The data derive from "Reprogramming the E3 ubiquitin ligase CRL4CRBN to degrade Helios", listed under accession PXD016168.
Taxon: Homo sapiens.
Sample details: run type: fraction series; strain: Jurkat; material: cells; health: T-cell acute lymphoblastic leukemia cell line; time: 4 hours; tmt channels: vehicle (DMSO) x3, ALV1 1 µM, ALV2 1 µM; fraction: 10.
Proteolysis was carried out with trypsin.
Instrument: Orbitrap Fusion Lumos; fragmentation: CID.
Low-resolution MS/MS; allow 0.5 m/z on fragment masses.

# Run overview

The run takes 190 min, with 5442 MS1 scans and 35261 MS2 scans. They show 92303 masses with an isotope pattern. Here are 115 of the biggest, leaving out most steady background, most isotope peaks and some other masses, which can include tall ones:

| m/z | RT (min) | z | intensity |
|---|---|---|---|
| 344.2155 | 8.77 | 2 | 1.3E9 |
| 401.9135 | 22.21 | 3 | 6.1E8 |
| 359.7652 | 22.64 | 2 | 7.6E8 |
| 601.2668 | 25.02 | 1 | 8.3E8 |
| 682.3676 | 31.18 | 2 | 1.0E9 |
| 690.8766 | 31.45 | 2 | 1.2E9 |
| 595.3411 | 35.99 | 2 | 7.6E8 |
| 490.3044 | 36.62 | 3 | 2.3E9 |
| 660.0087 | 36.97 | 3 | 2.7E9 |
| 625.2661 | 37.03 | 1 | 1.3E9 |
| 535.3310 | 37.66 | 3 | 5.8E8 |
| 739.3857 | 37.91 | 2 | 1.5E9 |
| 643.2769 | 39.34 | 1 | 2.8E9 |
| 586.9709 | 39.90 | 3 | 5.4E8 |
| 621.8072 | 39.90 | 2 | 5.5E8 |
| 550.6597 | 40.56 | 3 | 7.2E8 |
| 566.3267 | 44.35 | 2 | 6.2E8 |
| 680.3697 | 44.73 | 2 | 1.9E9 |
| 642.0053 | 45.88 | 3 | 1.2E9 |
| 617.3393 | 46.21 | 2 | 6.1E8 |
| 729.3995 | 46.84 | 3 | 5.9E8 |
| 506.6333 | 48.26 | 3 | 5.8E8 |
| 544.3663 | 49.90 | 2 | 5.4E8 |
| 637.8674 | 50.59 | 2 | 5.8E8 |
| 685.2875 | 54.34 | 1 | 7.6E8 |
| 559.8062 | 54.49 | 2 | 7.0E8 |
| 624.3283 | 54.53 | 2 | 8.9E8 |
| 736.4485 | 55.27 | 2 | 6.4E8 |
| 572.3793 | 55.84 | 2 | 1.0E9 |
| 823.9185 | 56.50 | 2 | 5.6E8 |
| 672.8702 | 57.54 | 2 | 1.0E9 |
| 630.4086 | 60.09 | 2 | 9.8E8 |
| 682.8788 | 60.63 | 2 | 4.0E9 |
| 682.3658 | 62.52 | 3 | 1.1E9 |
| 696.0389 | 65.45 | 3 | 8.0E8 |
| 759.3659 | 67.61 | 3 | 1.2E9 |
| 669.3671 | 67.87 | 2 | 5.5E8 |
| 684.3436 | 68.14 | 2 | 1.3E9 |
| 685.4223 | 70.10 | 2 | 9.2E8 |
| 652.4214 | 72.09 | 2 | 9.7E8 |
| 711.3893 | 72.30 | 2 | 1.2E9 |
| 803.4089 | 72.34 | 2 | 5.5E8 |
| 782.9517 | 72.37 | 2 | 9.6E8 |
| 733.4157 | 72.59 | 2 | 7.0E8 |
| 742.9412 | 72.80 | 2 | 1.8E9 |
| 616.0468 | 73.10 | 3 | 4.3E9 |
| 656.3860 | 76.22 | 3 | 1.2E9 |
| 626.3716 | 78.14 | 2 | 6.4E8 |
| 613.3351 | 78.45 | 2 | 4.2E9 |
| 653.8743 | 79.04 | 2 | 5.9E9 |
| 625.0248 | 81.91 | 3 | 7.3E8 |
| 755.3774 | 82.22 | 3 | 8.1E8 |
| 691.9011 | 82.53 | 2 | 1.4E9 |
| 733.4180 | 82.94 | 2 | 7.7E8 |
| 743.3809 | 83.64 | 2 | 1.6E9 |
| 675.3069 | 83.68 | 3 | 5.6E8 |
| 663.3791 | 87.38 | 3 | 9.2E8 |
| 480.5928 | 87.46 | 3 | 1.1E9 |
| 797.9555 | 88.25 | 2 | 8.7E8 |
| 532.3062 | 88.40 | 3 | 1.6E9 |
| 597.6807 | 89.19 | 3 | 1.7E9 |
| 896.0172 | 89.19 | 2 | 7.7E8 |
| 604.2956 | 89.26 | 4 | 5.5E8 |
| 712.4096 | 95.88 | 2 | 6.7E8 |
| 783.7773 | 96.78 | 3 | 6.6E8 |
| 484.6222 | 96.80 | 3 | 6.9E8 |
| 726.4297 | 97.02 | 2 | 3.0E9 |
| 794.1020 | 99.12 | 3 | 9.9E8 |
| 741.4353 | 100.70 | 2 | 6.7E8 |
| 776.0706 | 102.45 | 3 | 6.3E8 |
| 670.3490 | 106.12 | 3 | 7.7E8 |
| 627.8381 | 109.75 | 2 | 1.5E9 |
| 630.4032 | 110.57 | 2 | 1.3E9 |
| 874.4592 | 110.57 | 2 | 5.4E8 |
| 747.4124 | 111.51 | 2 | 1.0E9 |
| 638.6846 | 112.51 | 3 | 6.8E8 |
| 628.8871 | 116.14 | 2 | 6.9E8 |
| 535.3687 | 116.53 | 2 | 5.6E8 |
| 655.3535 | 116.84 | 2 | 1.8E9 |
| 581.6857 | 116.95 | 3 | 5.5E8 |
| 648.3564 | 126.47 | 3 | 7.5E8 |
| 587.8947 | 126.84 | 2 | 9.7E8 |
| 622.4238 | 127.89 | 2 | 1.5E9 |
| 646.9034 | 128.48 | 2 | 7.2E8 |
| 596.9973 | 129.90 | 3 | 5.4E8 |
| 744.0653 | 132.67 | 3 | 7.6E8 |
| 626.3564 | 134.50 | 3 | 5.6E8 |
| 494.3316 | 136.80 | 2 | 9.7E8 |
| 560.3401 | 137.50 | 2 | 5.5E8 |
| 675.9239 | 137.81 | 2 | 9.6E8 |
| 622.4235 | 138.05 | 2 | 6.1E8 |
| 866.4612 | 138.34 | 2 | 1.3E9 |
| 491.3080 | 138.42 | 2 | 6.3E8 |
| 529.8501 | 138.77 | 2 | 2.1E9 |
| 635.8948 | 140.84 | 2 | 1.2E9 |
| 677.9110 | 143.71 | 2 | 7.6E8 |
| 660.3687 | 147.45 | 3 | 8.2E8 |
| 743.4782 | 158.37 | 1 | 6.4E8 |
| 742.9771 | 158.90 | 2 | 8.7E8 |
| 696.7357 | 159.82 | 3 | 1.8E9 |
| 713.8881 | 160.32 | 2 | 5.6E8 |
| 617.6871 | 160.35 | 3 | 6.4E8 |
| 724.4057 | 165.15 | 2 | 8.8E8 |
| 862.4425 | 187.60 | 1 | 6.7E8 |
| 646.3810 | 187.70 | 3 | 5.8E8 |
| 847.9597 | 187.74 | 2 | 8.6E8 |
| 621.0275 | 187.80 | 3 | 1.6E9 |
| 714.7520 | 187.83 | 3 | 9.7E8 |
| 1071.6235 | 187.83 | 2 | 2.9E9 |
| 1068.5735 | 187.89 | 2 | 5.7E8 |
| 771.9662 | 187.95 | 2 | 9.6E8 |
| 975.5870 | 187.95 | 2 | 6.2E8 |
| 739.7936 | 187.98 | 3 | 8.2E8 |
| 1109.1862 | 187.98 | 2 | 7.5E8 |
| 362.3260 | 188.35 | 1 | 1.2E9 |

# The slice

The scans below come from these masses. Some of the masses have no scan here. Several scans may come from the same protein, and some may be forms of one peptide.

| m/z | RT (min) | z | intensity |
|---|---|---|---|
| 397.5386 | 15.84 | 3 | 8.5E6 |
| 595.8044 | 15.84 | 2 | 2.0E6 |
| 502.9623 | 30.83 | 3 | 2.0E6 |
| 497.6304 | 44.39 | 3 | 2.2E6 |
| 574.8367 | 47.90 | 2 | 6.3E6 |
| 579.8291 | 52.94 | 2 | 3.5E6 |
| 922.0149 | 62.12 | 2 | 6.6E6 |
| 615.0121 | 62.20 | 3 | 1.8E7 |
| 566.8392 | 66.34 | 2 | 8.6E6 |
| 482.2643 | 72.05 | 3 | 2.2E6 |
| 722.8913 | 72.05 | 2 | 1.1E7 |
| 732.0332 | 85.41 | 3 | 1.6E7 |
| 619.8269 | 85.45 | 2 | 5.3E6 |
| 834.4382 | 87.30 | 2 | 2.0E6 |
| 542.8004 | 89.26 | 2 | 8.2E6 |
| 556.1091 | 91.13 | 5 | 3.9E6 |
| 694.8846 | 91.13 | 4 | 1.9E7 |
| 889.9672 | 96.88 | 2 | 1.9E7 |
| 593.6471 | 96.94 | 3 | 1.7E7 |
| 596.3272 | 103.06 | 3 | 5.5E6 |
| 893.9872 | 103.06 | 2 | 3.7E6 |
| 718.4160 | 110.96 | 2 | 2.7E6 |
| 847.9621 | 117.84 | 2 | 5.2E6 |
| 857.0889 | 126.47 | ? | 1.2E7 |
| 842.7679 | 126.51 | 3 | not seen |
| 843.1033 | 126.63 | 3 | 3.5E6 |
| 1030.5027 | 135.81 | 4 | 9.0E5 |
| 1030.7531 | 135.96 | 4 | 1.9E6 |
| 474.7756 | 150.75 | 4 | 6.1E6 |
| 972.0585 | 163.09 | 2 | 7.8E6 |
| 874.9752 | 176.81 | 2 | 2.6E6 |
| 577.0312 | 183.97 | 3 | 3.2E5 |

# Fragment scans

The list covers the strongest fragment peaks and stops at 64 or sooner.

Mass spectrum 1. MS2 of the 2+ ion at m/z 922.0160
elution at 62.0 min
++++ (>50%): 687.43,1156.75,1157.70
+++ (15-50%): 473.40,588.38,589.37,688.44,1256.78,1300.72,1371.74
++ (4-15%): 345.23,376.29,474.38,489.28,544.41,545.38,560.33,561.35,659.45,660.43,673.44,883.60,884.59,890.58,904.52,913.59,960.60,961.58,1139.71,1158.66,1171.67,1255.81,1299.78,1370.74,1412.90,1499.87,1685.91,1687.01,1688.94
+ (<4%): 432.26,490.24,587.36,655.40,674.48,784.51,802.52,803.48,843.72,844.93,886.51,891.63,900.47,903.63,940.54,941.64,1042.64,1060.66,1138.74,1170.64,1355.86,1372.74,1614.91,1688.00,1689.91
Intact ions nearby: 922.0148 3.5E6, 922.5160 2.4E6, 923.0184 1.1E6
Peak identities: y1 at 376.29; y2 at 473.40; y3 at 544.41; y4 at 673.44; y5 at 802.52; y6 at 903.63; y7 at 960.60; y9 at 1156.75; y10 at 1255.81; b1 at 345.23; b2 at 432.26; b3 at 489.28; b4 at 588.38; b5 at 687.43; b7 at 883.60; b8 at 940.54; b10 at 1170.64; b11 at 1299.78; b12 at 1370.74; y4-H2O at 655.40; y6-NH3 at 886.51; y8-NH3 at 1042.64; y9-H2O at 1138.74; y9-NH3 at 1139.71; a4 at 560.33; a5 at 659.45; y2+i at 474.38; b3+i at 490.24; y3+i at 545.38; b4+i at 589.37
Likeliest peptide: (+229.16)-DSGVVPVGTEEAPK(+229.16) (99%)
From: Complex I assembly factor TMEM126B, mitochondrial (TMEM126B, Q8IUX1)

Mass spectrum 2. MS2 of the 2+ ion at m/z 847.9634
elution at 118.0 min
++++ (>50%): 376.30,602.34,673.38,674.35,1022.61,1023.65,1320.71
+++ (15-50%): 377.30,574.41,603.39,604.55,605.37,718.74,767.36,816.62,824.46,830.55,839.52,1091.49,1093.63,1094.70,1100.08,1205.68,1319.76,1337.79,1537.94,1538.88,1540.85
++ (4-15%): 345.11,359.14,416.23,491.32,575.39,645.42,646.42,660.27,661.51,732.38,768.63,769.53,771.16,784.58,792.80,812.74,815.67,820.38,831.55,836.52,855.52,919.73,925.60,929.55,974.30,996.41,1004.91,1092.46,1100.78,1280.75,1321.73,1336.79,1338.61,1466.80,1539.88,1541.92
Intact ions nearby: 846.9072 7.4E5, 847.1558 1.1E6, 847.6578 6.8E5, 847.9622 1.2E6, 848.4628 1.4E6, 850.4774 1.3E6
Peak identities: y1 at 376.30; y2 at 491.32; y4 at 767.36; y6 at 925.60; y7 at 1022.61; y8 at 1093.63; y10 at 1336.79; b1 at 359.14; b2 at 416.23; b3 at 602.34; b4 at 673.38; b8 at 1091.49; b10 at 1319.76; y5-H2O at 836.52; a3 at 574.41; a4 at 645.42; y1+i at 377.30; b3+i at 603.39; b8+i at 1092.46
Likeliest peptide: (+229.16)-EGWAPASYIDK(+229.16) (99%)
From: SH3 and PX domain-containing protein 2A (SH3PXD2A, Q5TCZ1)

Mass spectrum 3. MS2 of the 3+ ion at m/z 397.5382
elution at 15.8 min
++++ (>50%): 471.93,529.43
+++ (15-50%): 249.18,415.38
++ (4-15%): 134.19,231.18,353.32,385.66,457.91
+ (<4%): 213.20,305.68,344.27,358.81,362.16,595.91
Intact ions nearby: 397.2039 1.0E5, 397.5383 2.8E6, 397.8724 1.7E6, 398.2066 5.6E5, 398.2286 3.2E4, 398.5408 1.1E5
Peak identities: y1 at 134.19; y2 at 249.18; b5(2+) at 415.38; b6(2+) at 471.93; b7(2+) at 529.43; b7(3+) at 353.32; y2-H2O at 231.18
Likeliest peptide: (+229.16)-HPHDIIDD (99%)
From: Large ribosomal subunit protein uL11 (RPL12, P30050)

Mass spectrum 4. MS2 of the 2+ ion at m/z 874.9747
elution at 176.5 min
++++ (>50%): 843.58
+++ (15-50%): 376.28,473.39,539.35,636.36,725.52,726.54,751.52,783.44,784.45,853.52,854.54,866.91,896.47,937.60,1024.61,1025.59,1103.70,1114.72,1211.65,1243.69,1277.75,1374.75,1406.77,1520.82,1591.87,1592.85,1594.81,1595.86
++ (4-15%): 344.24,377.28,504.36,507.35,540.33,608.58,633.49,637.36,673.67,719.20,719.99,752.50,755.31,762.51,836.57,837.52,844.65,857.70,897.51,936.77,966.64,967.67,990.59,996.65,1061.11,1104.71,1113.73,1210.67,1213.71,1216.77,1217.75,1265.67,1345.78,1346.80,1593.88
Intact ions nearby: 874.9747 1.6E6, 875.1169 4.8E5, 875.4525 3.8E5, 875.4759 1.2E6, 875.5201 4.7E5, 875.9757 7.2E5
Peak identities: y1 at 376.28; y2 at 539.35; y3 at 725.52; y4 at 853.52; y5 at 966.64; y6 at 1113.73; b1 at 344.24; b2 at 507.35; b3 at 636.36; b4 at 783.44; b5 at 896.47; b6 at 1024.61; b7 at 1210.67; y4-NH3 at 836.57; a6 at 996.65; p-NH3(2+) at 866.91; y1+i at 377.28; y2+i at 540.33; b3+i at 637.36
Likeliest peptide: (+229.16)-NYEFLQWYK(+229.16) (99%)
From: Ribosome-releasing factor 2, mitochondrial (GFM2, Q969S9)

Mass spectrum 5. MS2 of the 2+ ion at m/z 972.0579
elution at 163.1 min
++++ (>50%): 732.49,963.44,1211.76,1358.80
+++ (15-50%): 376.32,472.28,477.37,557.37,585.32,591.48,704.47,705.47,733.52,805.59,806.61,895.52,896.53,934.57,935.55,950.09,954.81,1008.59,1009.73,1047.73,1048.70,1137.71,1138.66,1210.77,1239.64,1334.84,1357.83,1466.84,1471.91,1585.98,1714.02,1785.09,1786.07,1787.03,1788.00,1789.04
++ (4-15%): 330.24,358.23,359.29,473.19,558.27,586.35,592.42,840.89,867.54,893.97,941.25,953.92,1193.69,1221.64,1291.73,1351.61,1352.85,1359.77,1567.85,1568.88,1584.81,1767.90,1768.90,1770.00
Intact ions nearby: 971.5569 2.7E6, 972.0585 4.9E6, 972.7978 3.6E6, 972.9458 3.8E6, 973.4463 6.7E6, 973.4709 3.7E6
Peak identities: y1 at 376.32; y2 at 477.37; y3 at 591.48; y4 at 704.47; y5 at 805.59; y6 at 934.57; y7 at 1047.73; y8 at 1210.77; y9 at 1357.83; y11 at 1584.81; b1 at 358.23; b2 at 472.28; b3 at 585.32; b4 at 732.49; b5 at 895.52; b6 at 1008.59; b7 at 1137.71; y8-NH3 at 1193.69; y11-NH3 at 1567.85; b8-NH3 at 1221.64; b9-NH3 at 1334.84; a1 at 330.24; a3 at 557.37; a5 at 867.54; p-NH3(2+) at 963.44; b2+i at 473.19; b3+i at 586.35; y3+i at 592.42; b4+i at 733.52; b7+i at 1138.66; y11-NH3+i at 1568.88
Likeliest peptide: (+229.16)-QNLFYLETLNTK(+229.16) selected as M+1 (95%)
From: Exportin-6 (XPO6, Q96QU8)

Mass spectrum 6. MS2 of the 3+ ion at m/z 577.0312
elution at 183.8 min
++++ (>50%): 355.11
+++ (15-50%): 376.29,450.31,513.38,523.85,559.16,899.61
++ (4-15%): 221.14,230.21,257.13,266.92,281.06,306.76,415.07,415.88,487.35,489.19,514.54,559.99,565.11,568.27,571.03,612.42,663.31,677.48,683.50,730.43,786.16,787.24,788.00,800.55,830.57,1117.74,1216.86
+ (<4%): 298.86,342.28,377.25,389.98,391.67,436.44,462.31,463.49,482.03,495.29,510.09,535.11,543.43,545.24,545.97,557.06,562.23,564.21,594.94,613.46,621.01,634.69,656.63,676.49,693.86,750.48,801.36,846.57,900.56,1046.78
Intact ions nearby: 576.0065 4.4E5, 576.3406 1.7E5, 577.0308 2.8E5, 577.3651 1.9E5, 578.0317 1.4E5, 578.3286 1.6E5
Peak identities: y1 at 376.29; y2 at 513.38; y2(2+) at 257.13; y3 at 612.42; y3(2+) at 306.76; y4 at 683.50; y4(2+) at 342.28; y5 at 830.57; b3 at 543.43; b4 at 656.63; b6 at 800.55; b7 at 899.61; b7(2+) at 450.31; b8 at 1046.78; b8(2+) at 523.85; b9 at 1117.74; b9(2+) at 559.16; b10 at 1216.86; b11(2+) at 677.48; p-H2O(3+) at 571.03; y1+i at 377.25; y2+i at 514.54; y3+i at 613.46; b6+i at 801.36; b7+i at 900.56
Likeliest peptide: (+229.16)-LLSLSGVFAVHK(+229.16) (99%)
From: Pseudouridylate synthase TRUB1 (TRUB1, Q8WWH5)

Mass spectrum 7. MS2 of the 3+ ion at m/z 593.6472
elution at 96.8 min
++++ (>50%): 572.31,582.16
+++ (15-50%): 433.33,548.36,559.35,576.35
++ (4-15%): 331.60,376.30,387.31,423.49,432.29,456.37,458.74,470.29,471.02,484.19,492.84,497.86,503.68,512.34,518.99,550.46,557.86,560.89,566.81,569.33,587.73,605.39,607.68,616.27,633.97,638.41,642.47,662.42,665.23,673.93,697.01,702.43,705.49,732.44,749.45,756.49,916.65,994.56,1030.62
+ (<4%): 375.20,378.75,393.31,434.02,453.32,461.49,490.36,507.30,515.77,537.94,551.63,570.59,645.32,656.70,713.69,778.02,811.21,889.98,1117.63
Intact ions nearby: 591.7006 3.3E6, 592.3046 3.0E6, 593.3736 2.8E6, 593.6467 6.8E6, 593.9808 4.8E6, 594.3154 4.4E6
Peak identities: y1 at 376.30; y2 at 433.33; y3 at 548.36; y4 at 662.42; y5 at 749.45; y5(2+) at 375.20; y6(2+) at 432.29; y7(2+) at 512.34; y8(2+) at 569.33; b2 at 456.37; b3 at 642.47; b4 at 756.49; b5 at 916.65; b5(2+) at 458.74; b6 at 1030.62; b6(2+) at 515.77; b7 at 1117.63; b7(2+) at 559.35; b9(2+) at 673.93; y4-NH3 at 645.32; p-H2O(3+) at 587.73
Likeliest peptide: (+229.16)-LLWNC(+57.02)NSNDGK(+229.16) (99%)
From: Ribosome-releasing factor 2, mitochondrial (GFM2, Q969S9)

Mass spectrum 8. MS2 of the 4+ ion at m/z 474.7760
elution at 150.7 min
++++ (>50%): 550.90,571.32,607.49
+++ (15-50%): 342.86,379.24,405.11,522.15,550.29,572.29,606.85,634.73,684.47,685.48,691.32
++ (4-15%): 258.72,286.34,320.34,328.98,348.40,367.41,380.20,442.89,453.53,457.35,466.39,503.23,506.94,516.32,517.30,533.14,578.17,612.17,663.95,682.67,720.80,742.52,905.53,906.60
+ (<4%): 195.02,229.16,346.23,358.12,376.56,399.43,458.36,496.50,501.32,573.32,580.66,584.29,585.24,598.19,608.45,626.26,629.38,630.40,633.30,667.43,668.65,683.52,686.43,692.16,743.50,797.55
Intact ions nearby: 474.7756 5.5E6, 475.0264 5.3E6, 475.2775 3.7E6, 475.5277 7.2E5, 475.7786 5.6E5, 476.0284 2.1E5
Peak identities: y3 at 379.24; y4 at 516.32; y4(2+) at 258.72; y5 at 629.38; y6 at 742.52; y7 at 905.53; y7(2+) at 453.53; y8(2+) at 522.15; y8(3+) at 348.40; y9(2+) at 550.29; y9(3+) at 367.41; y10(2+) at 606.85; y10(3+) at 405.11; b2 at 457.35; b3 at 571.32; b4 at 684.47; b5 at 797.55; b7(2+) at 496.50; b9(2+) at 634.73; b10(2+) at 691.32; b11(3+) at 506.94; b4-NH3 at 667.43; b4(2+) or y8-NH3(3+) at 342.86; y3+i at 380.20; b2+i at 458.36; y4+i at 517.30; b3+i at 572.29; b4+i at 685.48
Likeliest peptide: (+229.16)-VQNLLGHYLIHGFR (99%)
From: tRNA (34-2'-O)-methyltransferase regulator WDR6 (WDR6, Q9NNW5)

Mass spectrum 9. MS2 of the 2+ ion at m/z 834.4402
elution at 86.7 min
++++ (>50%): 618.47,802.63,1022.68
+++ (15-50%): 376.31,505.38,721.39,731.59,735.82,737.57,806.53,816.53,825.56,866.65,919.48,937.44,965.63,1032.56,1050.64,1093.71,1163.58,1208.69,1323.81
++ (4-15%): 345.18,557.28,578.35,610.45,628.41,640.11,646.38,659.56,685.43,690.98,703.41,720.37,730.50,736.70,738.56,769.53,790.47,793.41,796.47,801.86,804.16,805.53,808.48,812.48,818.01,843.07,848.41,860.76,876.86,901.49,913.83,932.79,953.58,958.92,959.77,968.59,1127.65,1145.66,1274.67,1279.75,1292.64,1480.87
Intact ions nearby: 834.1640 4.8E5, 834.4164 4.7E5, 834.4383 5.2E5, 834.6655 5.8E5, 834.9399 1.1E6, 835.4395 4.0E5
Peak identities: y1 at 376.31; y2 at 505.38; y3 at 618.47; y4 at 731.59; y5 at 802.63; y6 at 965.63; y7 at 1022.68; y8 at 1093.71; y9 at 1208.69; y10 at 1279.75; y11(2+) at 690.98; b7 at 646.38; b8 at 703.41; b10 at 937.44; b11 at 1050.64; b12 at 1163.58; b13 at 1292.64; b6-H2O at 557.28; b7-H2O at 628.41; b8-H2O at 685.43; b9-H2O at 848.41; b10-H2O at 919.48; b11-H2O at 1032.56; b12-H2O at 1145.66; b13-H2O at 1274.67; p-H2O(2+) at 825.56
Likeliest peptide: ESATADAGYAILEK(+229.16) (99%)
From: RNA-binding protein 10 (RBM10, P98175)

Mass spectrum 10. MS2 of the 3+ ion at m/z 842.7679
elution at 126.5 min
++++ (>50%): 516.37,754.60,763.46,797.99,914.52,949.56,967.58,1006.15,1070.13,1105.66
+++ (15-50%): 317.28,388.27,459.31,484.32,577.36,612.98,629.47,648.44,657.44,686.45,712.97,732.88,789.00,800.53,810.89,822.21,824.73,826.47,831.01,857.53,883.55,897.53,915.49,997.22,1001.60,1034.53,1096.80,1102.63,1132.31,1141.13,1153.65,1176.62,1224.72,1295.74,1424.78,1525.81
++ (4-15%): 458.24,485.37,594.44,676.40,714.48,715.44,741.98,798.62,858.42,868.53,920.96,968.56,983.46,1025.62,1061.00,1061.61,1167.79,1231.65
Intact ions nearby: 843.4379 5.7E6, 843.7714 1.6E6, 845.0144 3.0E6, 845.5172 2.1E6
Peak identities: y3 at 317.28; y4 at 388.27; y5 at 459.31; y6 at 516.37; y7 at 629.47; y8 at 686.45; y9 at 800.53; y10 at 857.53; y11 at 914.52; y12 at 1001.60; y13 at 1102.63; y14 at 1231.65; b5 at 657.44; b6 at 714.48; b8 at 868.53; b9 at 967.58; b9(2+) at 484.32; b10 at 1153.65; b11 at 1224.72; b12 at 1295.74; b13 at 1424.78; b13(2+) at 712.97; b14 at 1525.81; b14(2+) at 763.46; b18(2+) at 920.96; b20(2+) at 1006.15; b21(2+) at 1034.53; b22(2+) at 1070.13; b23(2+) at 1105.66; b24(2+) at 1141.13; b25(2+) at 1176.62; y11-NH3 at 897.53; y12-H2O at 983.46; b14-H2O(2+) at 754.60; b15-H2O(2+) at 797.99; b16-H2O(2+) at 826.47; b20-H2O(2+) at 997.22; b21-H2O(2+) at 1025.62; b23-H2O(2+) at 1096.80; b24-H2O(2+) at 1132.31; b25-H2O(2+) at 1167.79; b19(2+) or b9-H2O at 949.56; y11+i at 915.49; b9+i at 968.56
Likeliest peptide: (+229.16)-LAAGDGPGVWAAETSGGNGLGAAAAR (99%)
From: Ubiquitin carboxyl-terminal hydrolase MINDY-2 (MINDY2, Q8NBR6)

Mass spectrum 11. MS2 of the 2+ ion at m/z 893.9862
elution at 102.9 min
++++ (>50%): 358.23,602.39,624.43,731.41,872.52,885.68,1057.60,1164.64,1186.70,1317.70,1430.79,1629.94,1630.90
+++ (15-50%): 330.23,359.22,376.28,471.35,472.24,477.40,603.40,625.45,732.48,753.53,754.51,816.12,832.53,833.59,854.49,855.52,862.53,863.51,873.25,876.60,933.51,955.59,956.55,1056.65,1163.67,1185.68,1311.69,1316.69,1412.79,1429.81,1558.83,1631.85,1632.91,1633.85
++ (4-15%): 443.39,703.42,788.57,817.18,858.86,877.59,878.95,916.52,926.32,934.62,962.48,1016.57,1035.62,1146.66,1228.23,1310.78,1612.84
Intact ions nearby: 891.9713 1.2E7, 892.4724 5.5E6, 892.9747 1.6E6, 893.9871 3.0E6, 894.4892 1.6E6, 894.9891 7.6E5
Peak identities: y1 at 376.28; y2 at 477.40; y3 at 624.43; y4 at 753.53; y5 at 854.49; y6 at 955.59; y7 at 1056.65; y8 at 1185.68; y9 at 1316.69; y10 at 1429.81; b1 at 358.23; b2 at 471.35; b3 at 602.39; b4 at 731.41; b5 at 832.53; b6 at 933.51; b8 at 1163.67; b9 at 1310.78; b6-NH3 at 916.52; b7-H2O at 1016.57; b8-NH3 at 1146.66; a1 at 330.23; a2 at 443.39; a4 at 703.42; b1+i at 359.22; b3+i at 603.40; y3+i at 625.45; b4+i at 732.48
Likeliest peptide: (+229.16)-QLMETTTEFTK(+229.16) (99%)
From: Coiled-coil domain-containing protein 90B, mitochondrial (CCDC90B, Q9GZT6)

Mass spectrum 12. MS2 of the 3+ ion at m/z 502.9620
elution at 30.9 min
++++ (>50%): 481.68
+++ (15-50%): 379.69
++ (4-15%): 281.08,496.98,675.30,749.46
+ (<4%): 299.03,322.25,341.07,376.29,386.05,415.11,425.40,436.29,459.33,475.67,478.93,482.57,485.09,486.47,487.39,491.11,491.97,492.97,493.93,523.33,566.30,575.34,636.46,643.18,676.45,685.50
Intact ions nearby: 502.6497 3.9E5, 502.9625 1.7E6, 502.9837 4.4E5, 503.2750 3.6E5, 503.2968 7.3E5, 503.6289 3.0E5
Peak identities: y2 at 523.33; y4 at 749.46; b4(2+) at 379.69; b5(2+) at 436.29; b6(2+) at 492.97
Likeliest peptide: (+229.16)-RQEDLIM(+15.99)K(+229.16) (99%)
From: Transcription initiation factor TFIID subunit 7 (TAF7, Q15545)

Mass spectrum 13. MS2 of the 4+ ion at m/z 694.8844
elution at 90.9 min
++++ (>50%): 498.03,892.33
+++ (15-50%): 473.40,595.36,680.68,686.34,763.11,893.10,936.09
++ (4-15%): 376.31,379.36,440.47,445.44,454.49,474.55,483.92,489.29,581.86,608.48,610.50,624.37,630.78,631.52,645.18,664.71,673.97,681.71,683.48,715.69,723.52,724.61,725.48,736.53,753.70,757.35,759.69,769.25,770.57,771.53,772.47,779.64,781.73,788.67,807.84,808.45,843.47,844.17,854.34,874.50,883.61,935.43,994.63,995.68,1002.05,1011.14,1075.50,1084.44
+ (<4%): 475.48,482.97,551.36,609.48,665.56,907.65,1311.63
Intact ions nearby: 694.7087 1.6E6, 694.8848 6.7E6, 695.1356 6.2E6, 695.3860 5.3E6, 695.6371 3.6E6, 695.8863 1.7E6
Peak identities: y1 at 376.31; y2 at 473.40; y4(2+) at 379.36; y8(2+) at 608.48; y12(2+) at 779.64; y14(2+) at 843.47; y15(2+) at 892.33; y15(3+) at 595.36; b4 at 683.48; b5 at 770.57; b6 at 907.65; b6(2+) at 454.49; b7 at 994.63; b7(2+) at 498.03; b9(2+) at 581.86; b14(2+) at 781.73; b12-H2O(2+) at 680.68; b19-H2O(2+) or b19-NH3(2+) at 1075.50; y2+i at 474.55; b5+i at 771.53; b7+i at 995.68
Likeliest peptide: (+229.16)-IILNSHSPAGSAAISQQDFHPK(+229.16) (99%)
From: Ubiquitin carboxyl-terminal hydrolase 24 (USP24, Q9UPU5)

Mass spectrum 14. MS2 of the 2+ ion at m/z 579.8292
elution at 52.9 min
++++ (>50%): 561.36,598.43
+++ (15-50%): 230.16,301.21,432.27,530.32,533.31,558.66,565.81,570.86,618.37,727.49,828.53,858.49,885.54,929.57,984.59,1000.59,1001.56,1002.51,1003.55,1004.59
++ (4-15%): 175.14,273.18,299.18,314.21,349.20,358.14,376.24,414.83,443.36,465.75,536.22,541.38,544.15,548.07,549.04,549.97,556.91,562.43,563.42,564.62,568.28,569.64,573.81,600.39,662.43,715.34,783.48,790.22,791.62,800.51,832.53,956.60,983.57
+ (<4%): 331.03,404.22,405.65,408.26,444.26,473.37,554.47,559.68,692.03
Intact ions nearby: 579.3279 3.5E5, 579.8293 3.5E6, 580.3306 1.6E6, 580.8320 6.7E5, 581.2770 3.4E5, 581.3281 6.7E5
Peak identities: y1 at 175.14; y5 at 541.38; y6 at 598.43; y7 at 727.49; y8 at 858.49; b1 at 301.21; b2 at 432.27; b3 at 561.36; b4 at 618.37; b5 at 715.34; b6 at 828.53; b7 at 885.54; b8 at 984.59; y3-NH3 at 314.21; b4-H2O at 600.39; a1 at 273.18; a2 at 404.22; a3 at 533.31; a6 at 800.51; a8 at 956.60; p-H2O(2+) at 570.86; b3+i at 562.43
Likeliest peptide: (+229.16)-AMEGPLGVR (99%)
From: Transmembrane protein PVRIG (PVRIG, Q6DKI7)

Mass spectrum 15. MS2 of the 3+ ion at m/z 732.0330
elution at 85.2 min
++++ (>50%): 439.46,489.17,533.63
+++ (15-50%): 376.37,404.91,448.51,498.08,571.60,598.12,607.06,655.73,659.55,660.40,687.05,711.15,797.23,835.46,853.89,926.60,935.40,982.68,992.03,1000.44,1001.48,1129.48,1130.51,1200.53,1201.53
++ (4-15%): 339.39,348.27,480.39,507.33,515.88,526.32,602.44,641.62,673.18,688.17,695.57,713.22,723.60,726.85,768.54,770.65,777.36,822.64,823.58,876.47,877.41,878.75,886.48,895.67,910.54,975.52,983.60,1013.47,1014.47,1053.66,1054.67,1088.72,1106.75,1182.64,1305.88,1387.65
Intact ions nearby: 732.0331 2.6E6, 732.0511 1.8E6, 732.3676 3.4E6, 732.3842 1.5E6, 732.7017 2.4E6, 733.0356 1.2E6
Peak identities: y4 at 439.46; y5 at 526.32; y9 at 1000.44; y10 at 1129.48; y11 at 1200.53; b2 at 480.39; b4 at 695.57; b4(2+) at 348.27; b5(2+) at 404.91; b6 at 895.67; b6(2+) at 448.51; b7(2+) at 498.08; b8(2+) at 533.63; b9(2+) at 598.12; b11(2+) at 713.22; b12(2+) at 770.65; b14(2+) at 878.75; y11-H2O at 1182.64; b16-H2O(2+) at 982.68
Likeliest peptide: (+229.16)-HISQISVAEDDDESLLGH (99%)
From: Adenosine 5'-monophosphoramidase HINT1 (HINT1, P49773)

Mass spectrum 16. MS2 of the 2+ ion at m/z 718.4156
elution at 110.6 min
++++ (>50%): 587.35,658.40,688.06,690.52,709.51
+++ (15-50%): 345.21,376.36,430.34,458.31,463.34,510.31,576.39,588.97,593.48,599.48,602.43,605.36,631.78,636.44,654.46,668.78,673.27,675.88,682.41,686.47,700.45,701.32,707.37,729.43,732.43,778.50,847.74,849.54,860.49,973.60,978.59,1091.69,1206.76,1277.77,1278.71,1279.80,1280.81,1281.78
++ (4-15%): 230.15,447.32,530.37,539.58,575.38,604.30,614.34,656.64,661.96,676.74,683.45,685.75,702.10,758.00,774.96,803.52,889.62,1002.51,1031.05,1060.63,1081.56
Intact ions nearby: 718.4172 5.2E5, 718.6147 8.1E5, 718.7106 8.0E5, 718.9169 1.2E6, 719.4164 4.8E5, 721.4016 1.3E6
Peak identities: y1 at 376.36; y2 at 463.34; y3 at 576.39; y4 at 707.37; y5 at 778.50; y6 at 849.54; y7 at 978.59; y8 at 1091.69; b1 at 345.21; b2 at 458.31; b3 at 587.35; b4 at 658.40; b5 at 729.43; b6 at 860.49; b7 at 973.60; b8 at 1060.63; a2 at 430.34; p-H2O(2+) at 709.51
Likeliest peptide: (+229.16)-DLEAAMLSK(+229.16) (99%)
From: [F-actin]-monooxygenase MICAL3 (MICAL3, Q7RTP6)

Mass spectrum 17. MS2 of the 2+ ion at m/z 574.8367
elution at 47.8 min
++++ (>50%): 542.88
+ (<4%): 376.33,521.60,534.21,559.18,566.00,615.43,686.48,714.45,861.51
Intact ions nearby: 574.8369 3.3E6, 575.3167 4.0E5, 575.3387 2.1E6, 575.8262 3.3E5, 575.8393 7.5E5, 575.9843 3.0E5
Peak identities: b4 at 615.43; b5 at 714.45; b6 at 861.51; p-H2O(2+) at 566.00
Likeliest peptide: (+229.16)-ASNIVM(+15.99)LR (90%)
From: RNA-binding protein 10 (RBM10, P98175)

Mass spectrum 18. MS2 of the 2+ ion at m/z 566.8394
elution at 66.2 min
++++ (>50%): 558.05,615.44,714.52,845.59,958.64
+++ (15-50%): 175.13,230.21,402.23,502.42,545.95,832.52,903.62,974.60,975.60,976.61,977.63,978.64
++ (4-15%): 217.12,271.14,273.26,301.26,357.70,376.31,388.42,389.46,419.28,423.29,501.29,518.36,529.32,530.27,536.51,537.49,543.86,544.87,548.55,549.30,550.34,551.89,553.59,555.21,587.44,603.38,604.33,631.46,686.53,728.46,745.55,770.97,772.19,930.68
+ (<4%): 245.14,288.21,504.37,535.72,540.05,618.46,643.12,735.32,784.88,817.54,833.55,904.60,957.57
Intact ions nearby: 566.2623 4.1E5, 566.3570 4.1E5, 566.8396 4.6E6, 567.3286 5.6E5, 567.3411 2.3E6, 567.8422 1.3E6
Compared with scan 17, the neutral mass is about 15.99 Da lighter. Shared peaks include scan 17's b4 and b5. Moved by the same mass: that scan's b6 to 845.59.
Peak identities: y1 at 175.13; y2 at 288.21; y3 at 419.28; y4 at 518.36; y5 at 631.46; y6 at 745.55; y7 at 832.52; b1 at 301.26; b2 at 388.42; b3 at 502.42; b4 at 615.44; b5 at 714.52; b6 at 845.59; b7 at 958.64; y2-NH3 at 271.14; y3-NH3 at 402.23; y4-NH3 at 501.29; y6-NH3 at 728.46; a1 at 273.26; a4 at 587.44; a5 at 686.53; a6 at 817.54; p-H2O(2+) at 558.05; y7+i at 833.55
Likeliest peptide: (+229.16)-ASNIVMLR (99%)
From: RNA-binding protein 10 (RBM10, P98175)

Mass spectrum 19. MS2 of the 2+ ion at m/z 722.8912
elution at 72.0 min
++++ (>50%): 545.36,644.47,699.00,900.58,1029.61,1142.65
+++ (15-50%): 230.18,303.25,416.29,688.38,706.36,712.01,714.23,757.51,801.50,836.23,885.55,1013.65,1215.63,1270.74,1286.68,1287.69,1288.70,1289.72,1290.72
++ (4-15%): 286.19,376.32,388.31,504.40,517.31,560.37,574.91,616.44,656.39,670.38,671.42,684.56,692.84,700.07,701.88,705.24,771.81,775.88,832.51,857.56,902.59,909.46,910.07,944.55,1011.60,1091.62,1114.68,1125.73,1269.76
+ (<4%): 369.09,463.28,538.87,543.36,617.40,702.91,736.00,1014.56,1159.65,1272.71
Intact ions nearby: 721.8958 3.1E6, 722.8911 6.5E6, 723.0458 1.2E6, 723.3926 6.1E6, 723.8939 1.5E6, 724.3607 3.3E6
Peak identities: y2 at 303.25; y4 at 560.37; y5 at 688.38; y6 at 801.50; y7 at 900.58; y8 at 1029.61; b1 at 416.29; b2 at 545.36; b3 at 644.47; b4 at 757.51; b5 at 885.55; b6 at 1013.65; b7 at 1142.65; b8 at 1270.74; y2-NH3 at 286.19; y4-NH3 at 543.36; y5-H2O at 670.38; y5-NH3 at 671.42; y8-H2O at 1011.60; b7-NH3 at 1125.73; a1 at 388.31; a2 at 517.31; a3 at 616.44; a5 at 857.56; a7 at 1114.68; p-H2O(2+) at 714.23; b6+i at 1014.56
Likeliest peptide: (+229.16)-WEVLQQEQR (99%)
From: RAB6-interacting golgin (GORAB, Q5T7V8)

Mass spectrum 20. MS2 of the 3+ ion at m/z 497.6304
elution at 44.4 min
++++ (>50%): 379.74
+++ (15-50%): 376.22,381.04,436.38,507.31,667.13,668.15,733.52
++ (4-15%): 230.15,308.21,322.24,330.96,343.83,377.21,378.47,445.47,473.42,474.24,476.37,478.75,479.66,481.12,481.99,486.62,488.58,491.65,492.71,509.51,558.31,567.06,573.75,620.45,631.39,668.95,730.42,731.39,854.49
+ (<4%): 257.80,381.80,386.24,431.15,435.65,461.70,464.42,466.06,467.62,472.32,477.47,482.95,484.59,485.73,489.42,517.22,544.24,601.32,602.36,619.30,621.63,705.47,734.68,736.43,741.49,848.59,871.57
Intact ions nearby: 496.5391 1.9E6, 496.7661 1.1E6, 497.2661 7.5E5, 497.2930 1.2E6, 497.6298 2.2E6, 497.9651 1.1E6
Against scan 12, the neutral mass is about 15.99 Da lighter. Recurring here: that scan's b4(2+) and b5(2+). Shifted by that mass: that scan's y2 to 507.31, y4 to 733.52.
Peak identities: y1 at 376.22; y2 at 507.31; y3 at 620.45; y4 at 733.52; y5 at 848.59; b1 at 386.24; b4(2+) at 379.74; b5 at 871.57; b5(2+) at 436.38; b7(2+) at 558.31; y3-H2O at 602.36; p-H2O(3+) at 491.65; y1+i at 377.21; y3+i at 621.63; y4+i at 734.68
Likeliest peptide: (+229.16)-RQEDLIMK(+229.16) (99%)
From: Transcription initiation factor TFIID subunit 7 (TAF7, Q15545)

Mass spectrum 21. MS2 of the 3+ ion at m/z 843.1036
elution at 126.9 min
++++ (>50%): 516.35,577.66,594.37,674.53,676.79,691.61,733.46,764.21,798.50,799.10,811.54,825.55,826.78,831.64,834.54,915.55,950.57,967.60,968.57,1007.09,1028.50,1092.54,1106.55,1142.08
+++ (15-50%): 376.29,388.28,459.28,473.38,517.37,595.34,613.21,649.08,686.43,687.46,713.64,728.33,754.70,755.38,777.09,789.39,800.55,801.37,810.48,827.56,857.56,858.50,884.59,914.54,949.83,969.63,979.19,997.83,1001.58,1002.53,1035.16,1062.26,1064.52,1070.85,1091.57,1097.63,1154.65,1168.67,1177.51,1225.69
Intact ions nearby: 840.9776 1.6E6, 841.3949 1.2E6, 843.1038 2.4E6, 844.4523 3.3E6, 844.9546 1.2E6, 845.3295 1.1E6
Peak identities: y4 at 388.28; y5 at 459.28; y6 at 516.35; y8 at 686.43; y9 at 800.55; y10 at 857.56; y11 at 914.54; y12 at 1001.58; y25(2+) at 1092.54; b7 at 811.54; b9 at 967.60; b19(2+) at 949.83; y6+i at 517.37
Likeliest peptide: (+229.16)-LAAGDGPGVWAAETSGGNGLGAAAAR selected as M+1 (85%); anything else (15%)
From: Ubiquitin carboxyl-terminal hydrolase MINDY-2 (MINDY2, Q8NBR6)

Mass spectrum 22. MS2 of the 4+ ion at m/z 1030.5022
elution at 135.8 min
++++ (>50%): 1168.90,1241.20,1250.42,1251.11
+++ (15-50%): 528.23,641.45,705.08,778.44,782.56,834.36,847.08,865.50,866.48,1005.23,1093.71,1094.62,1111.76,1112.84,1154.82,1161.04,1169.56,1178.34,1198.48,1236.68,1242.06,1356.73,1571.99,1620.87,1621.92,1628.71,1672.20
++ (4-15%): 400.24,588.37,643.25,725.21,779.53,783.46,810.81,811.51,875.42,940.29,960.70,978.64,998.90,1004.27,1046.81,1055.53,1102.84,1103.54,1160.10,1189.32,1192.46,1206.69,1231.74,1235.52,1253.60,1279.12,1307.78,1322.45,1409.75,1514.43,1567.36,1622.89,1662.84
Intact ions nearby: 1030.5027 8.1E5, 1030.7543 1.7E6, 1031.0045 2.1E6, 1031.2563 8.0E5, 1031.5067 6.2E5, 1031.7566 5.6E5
Peak identities: y3 at 400.24; y4 at 528.23; y5 at 641.45; y6 at 778.44; y7 at 865.50; y8 at 978.64; y9 at 1093.71; y10 at 1206.69; y11 at 1307.78; y14 at 1620.87; y29(3+) at 1178.34; b3 at 588.37; b9(2+) at 725.21; b10(2+) at 782.56; b11(2+) at 847.08; b12(2+) at 875.42; b16(2+) at 1111.76; b17(2+) at 1168.90; b18(2+) at 1250.42; y12(2+) or y18(3+) at 705.08; b7 or y8-H2O at 960.70; y6+i at 779.53; y7+i at 866.48; y9+i at 1094.62; y14+i at 1621.92
Likeliest peptide: (+229.16)-DQDSVGEMK(+229.16)DEGEETLNYPDTTIDLSHLQPQR (99%)
From: Ribosome quality control complex subunit NEMF (NEMF, O60524)

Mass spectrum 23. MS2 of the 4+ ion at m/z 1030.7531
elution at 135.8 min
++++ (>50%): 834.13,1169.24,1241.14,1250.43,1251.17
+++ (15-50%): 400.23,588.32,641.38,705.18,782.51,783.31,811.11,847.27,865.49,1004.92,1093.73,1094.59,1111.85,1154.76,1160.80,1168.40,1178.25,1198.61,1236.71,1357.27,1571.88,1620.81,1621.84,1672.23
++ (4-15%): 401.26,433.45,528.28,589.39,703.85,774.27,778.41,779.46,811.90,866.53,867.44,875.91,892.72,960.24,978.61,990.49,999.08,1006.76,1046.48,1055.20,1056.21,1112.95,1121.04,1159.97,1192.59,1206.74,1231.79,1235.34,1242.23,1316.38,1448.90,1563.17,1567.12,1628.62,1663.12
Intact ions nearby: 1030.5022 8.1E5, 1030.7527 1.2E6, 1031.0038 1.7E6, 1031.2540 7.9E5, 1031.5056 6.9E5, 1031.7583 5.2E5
Peak identities: y3 at 400.23; y4 at 528.28; y5 at 641.38; y6 at 778.41; y7 at 865.49; y7(2+) at 433.45; y8 at 978.61; y10 at 1206.74; y14 at 1620.81; y14(2+) at 811.11; y19(2+) at 1121.04; y29(3+) at 1178.25; b3 at 588.32; b5 at 774.27; b10(2+) at 782.51; b12(2+) at 875.91; b15(2+) at 1055.20; b18(2+) at 1250.43; y7+i at 866.53
Likeliest peptide: (+229.16)-DQDSVGEMK(+229.16)DEGEETLNYPDTTIDLSHLQPQR selected as M+1 (75%); anything else (25%)
From: Ribosome quality control complex subunit NEMF (NEMF, O60524), if the peptide is right

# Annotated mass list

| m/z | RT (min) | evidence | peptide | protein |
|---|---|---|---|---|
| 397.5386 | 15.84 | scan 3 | (+229.16)-HPHDIIDD | RPL12 |
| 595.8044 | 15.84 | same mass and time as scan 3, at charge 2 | (+229.16)-HPHDIIDD | RPL12 |
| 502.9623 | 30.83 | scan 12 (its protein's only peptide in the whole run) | (+229.16)-RQEDLIM(+15.99)K(+229.16) | TAF7 (rests on one peptide) |
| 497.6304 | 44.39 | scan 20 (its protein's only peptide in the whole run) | (+229.16)-RQEDLIMK(+229.16) | TAF7 (rests on one peptide) |
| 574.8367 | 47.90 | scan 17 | (+229.16)-ASNIVM(+15.99)LR | RBM10 |
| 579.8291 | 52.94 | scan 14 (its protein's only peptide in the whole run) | (+229.16)-AMEGPLGVR | PVRIG (rests on one peptide) |
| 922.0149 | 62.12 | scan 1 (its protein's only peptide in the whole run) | (+229.16)-DSGVVPVGTEEAPK(+229.16) | TMEM126B (rests on one peptide) |
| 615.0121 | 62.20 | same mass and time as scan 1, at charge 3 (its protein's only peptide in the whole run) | (+229.16)-DSGVVPVGTEEAPK(+229.16) | TMEM126B (rests on one peptide) |
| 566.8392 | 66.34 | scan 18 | (+229.16)-ASNIVMLR | RBM10 |
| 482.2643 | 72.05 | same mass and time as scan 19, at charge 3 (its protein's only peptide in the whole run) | (+229.16)-WEVLQQEQR | GORAB (rests on one peptide) |
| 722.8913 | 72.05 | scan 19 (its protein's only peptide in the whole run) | (+229.16)-WEVLQQEQR | GORAB (rests on one peptide) |
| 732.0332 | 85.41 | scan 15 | (+229.16)-HISQISVAEDDDESLLGH | HINT1 |
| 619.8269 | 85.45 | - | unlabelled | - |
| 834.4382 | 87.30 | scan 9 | ESATADAGYAILEK(+229.16) | RBM10 |
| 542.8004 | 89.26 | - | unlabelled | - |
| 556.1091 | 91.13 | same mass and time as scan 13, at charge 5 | (+229.16)-IILNSHSPAGSAAISQQDFHPK(+229.16) | USP24 |
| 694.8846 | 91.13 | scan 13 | (+229.16)-IILNSHSPAGSAAISQQDFHPK(+229.16) | USP24 |
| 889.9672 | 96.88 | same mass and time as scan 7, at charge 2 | (+229.16)-LLWNC(+57.02)NSNDGK(+229.16) | GFM2 |
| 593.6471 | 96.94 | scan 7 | (+229.16)-LLWNC(+57.02)NSNDGK(+229.16) | GFM2 |
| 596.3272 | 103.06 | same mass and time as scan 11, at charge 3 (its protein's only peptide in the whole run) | (+229.16)-QLMETTTEFTK(+229.16) | CCDC90B (rests on one peptide) |
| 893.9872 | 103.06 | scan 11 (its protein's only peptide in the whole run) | (+229.16)-QLMETTTEFTK(+229.16) | CCDC90B (rests on one peptide) |
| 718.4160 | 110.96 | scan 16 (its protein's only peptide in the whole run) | (+229.16)-DLEAAMLSK(+229.16) | MICAL3 (rests on one peptide) |
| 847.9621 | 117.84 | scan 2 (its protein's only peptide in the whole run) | (+229.16)-EGWAPASYIDK(+229.16) | SH3PXD2A (rests on one peptide) |
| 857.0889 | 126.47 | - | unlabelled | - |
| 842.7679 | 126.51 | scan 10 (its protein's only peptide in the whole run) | (+229.16)-LAAGDGPGVWAAETSGGNGLGAAAAR | MINDY2 (rests on one peptide) |
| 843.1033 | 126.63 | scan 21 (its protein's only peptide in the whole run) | (+229.16)-LAAGDGPGVWAAETSGGNGLGAAAAR selected as M+1 | MINDY2 (rests on one peptide) |
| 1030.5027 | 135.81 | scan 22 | (+229.16)-DQDSVGEMK(+229.16)DEGEETLNYPDTTIDLSHLQPQR | NEMF |
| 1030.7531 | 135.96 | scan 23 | (+229.16)-DQDSVGEMK(+229.16)DEGEETLNYPDTTIDLSHLQPQR selected as M+1 (uncertain) | NEMF, if the peptide is right |
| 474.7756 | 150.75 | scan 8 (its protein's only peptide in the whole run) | (+229.16)-VQNLLGHYLIHGFR | WDR6 (rests on one peptide) |
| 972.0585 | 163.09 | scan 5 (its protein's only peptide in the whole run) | (+229.16)-QNLFYLETLNTK(+229.16) selected as M+1 | XPO6 (rests on one peptide) |
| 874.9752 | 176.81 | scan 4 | (+229.16)-NYEFLQWYK(+229.16) | GFM2 |
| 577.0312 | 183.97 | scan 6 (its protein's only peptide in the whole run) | (+229.16)-LLSLSGVFAVHK(+229.16) | TRUB1 (rests on one peptide) |

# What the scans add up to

- Scans 4 and 7: 2 peptides of Ribosome-releasing factor 2, mitochondrial (GFM2, Q969S9). These scans cover residues 244-254 and 356-364 of its 779 residues.
- Scans 9, 17 and 18: 2 peptides of RNA-binding protein 10 (RBM10, P98175). These scans cover residues 127-134 and 686-699 of its 930 residues.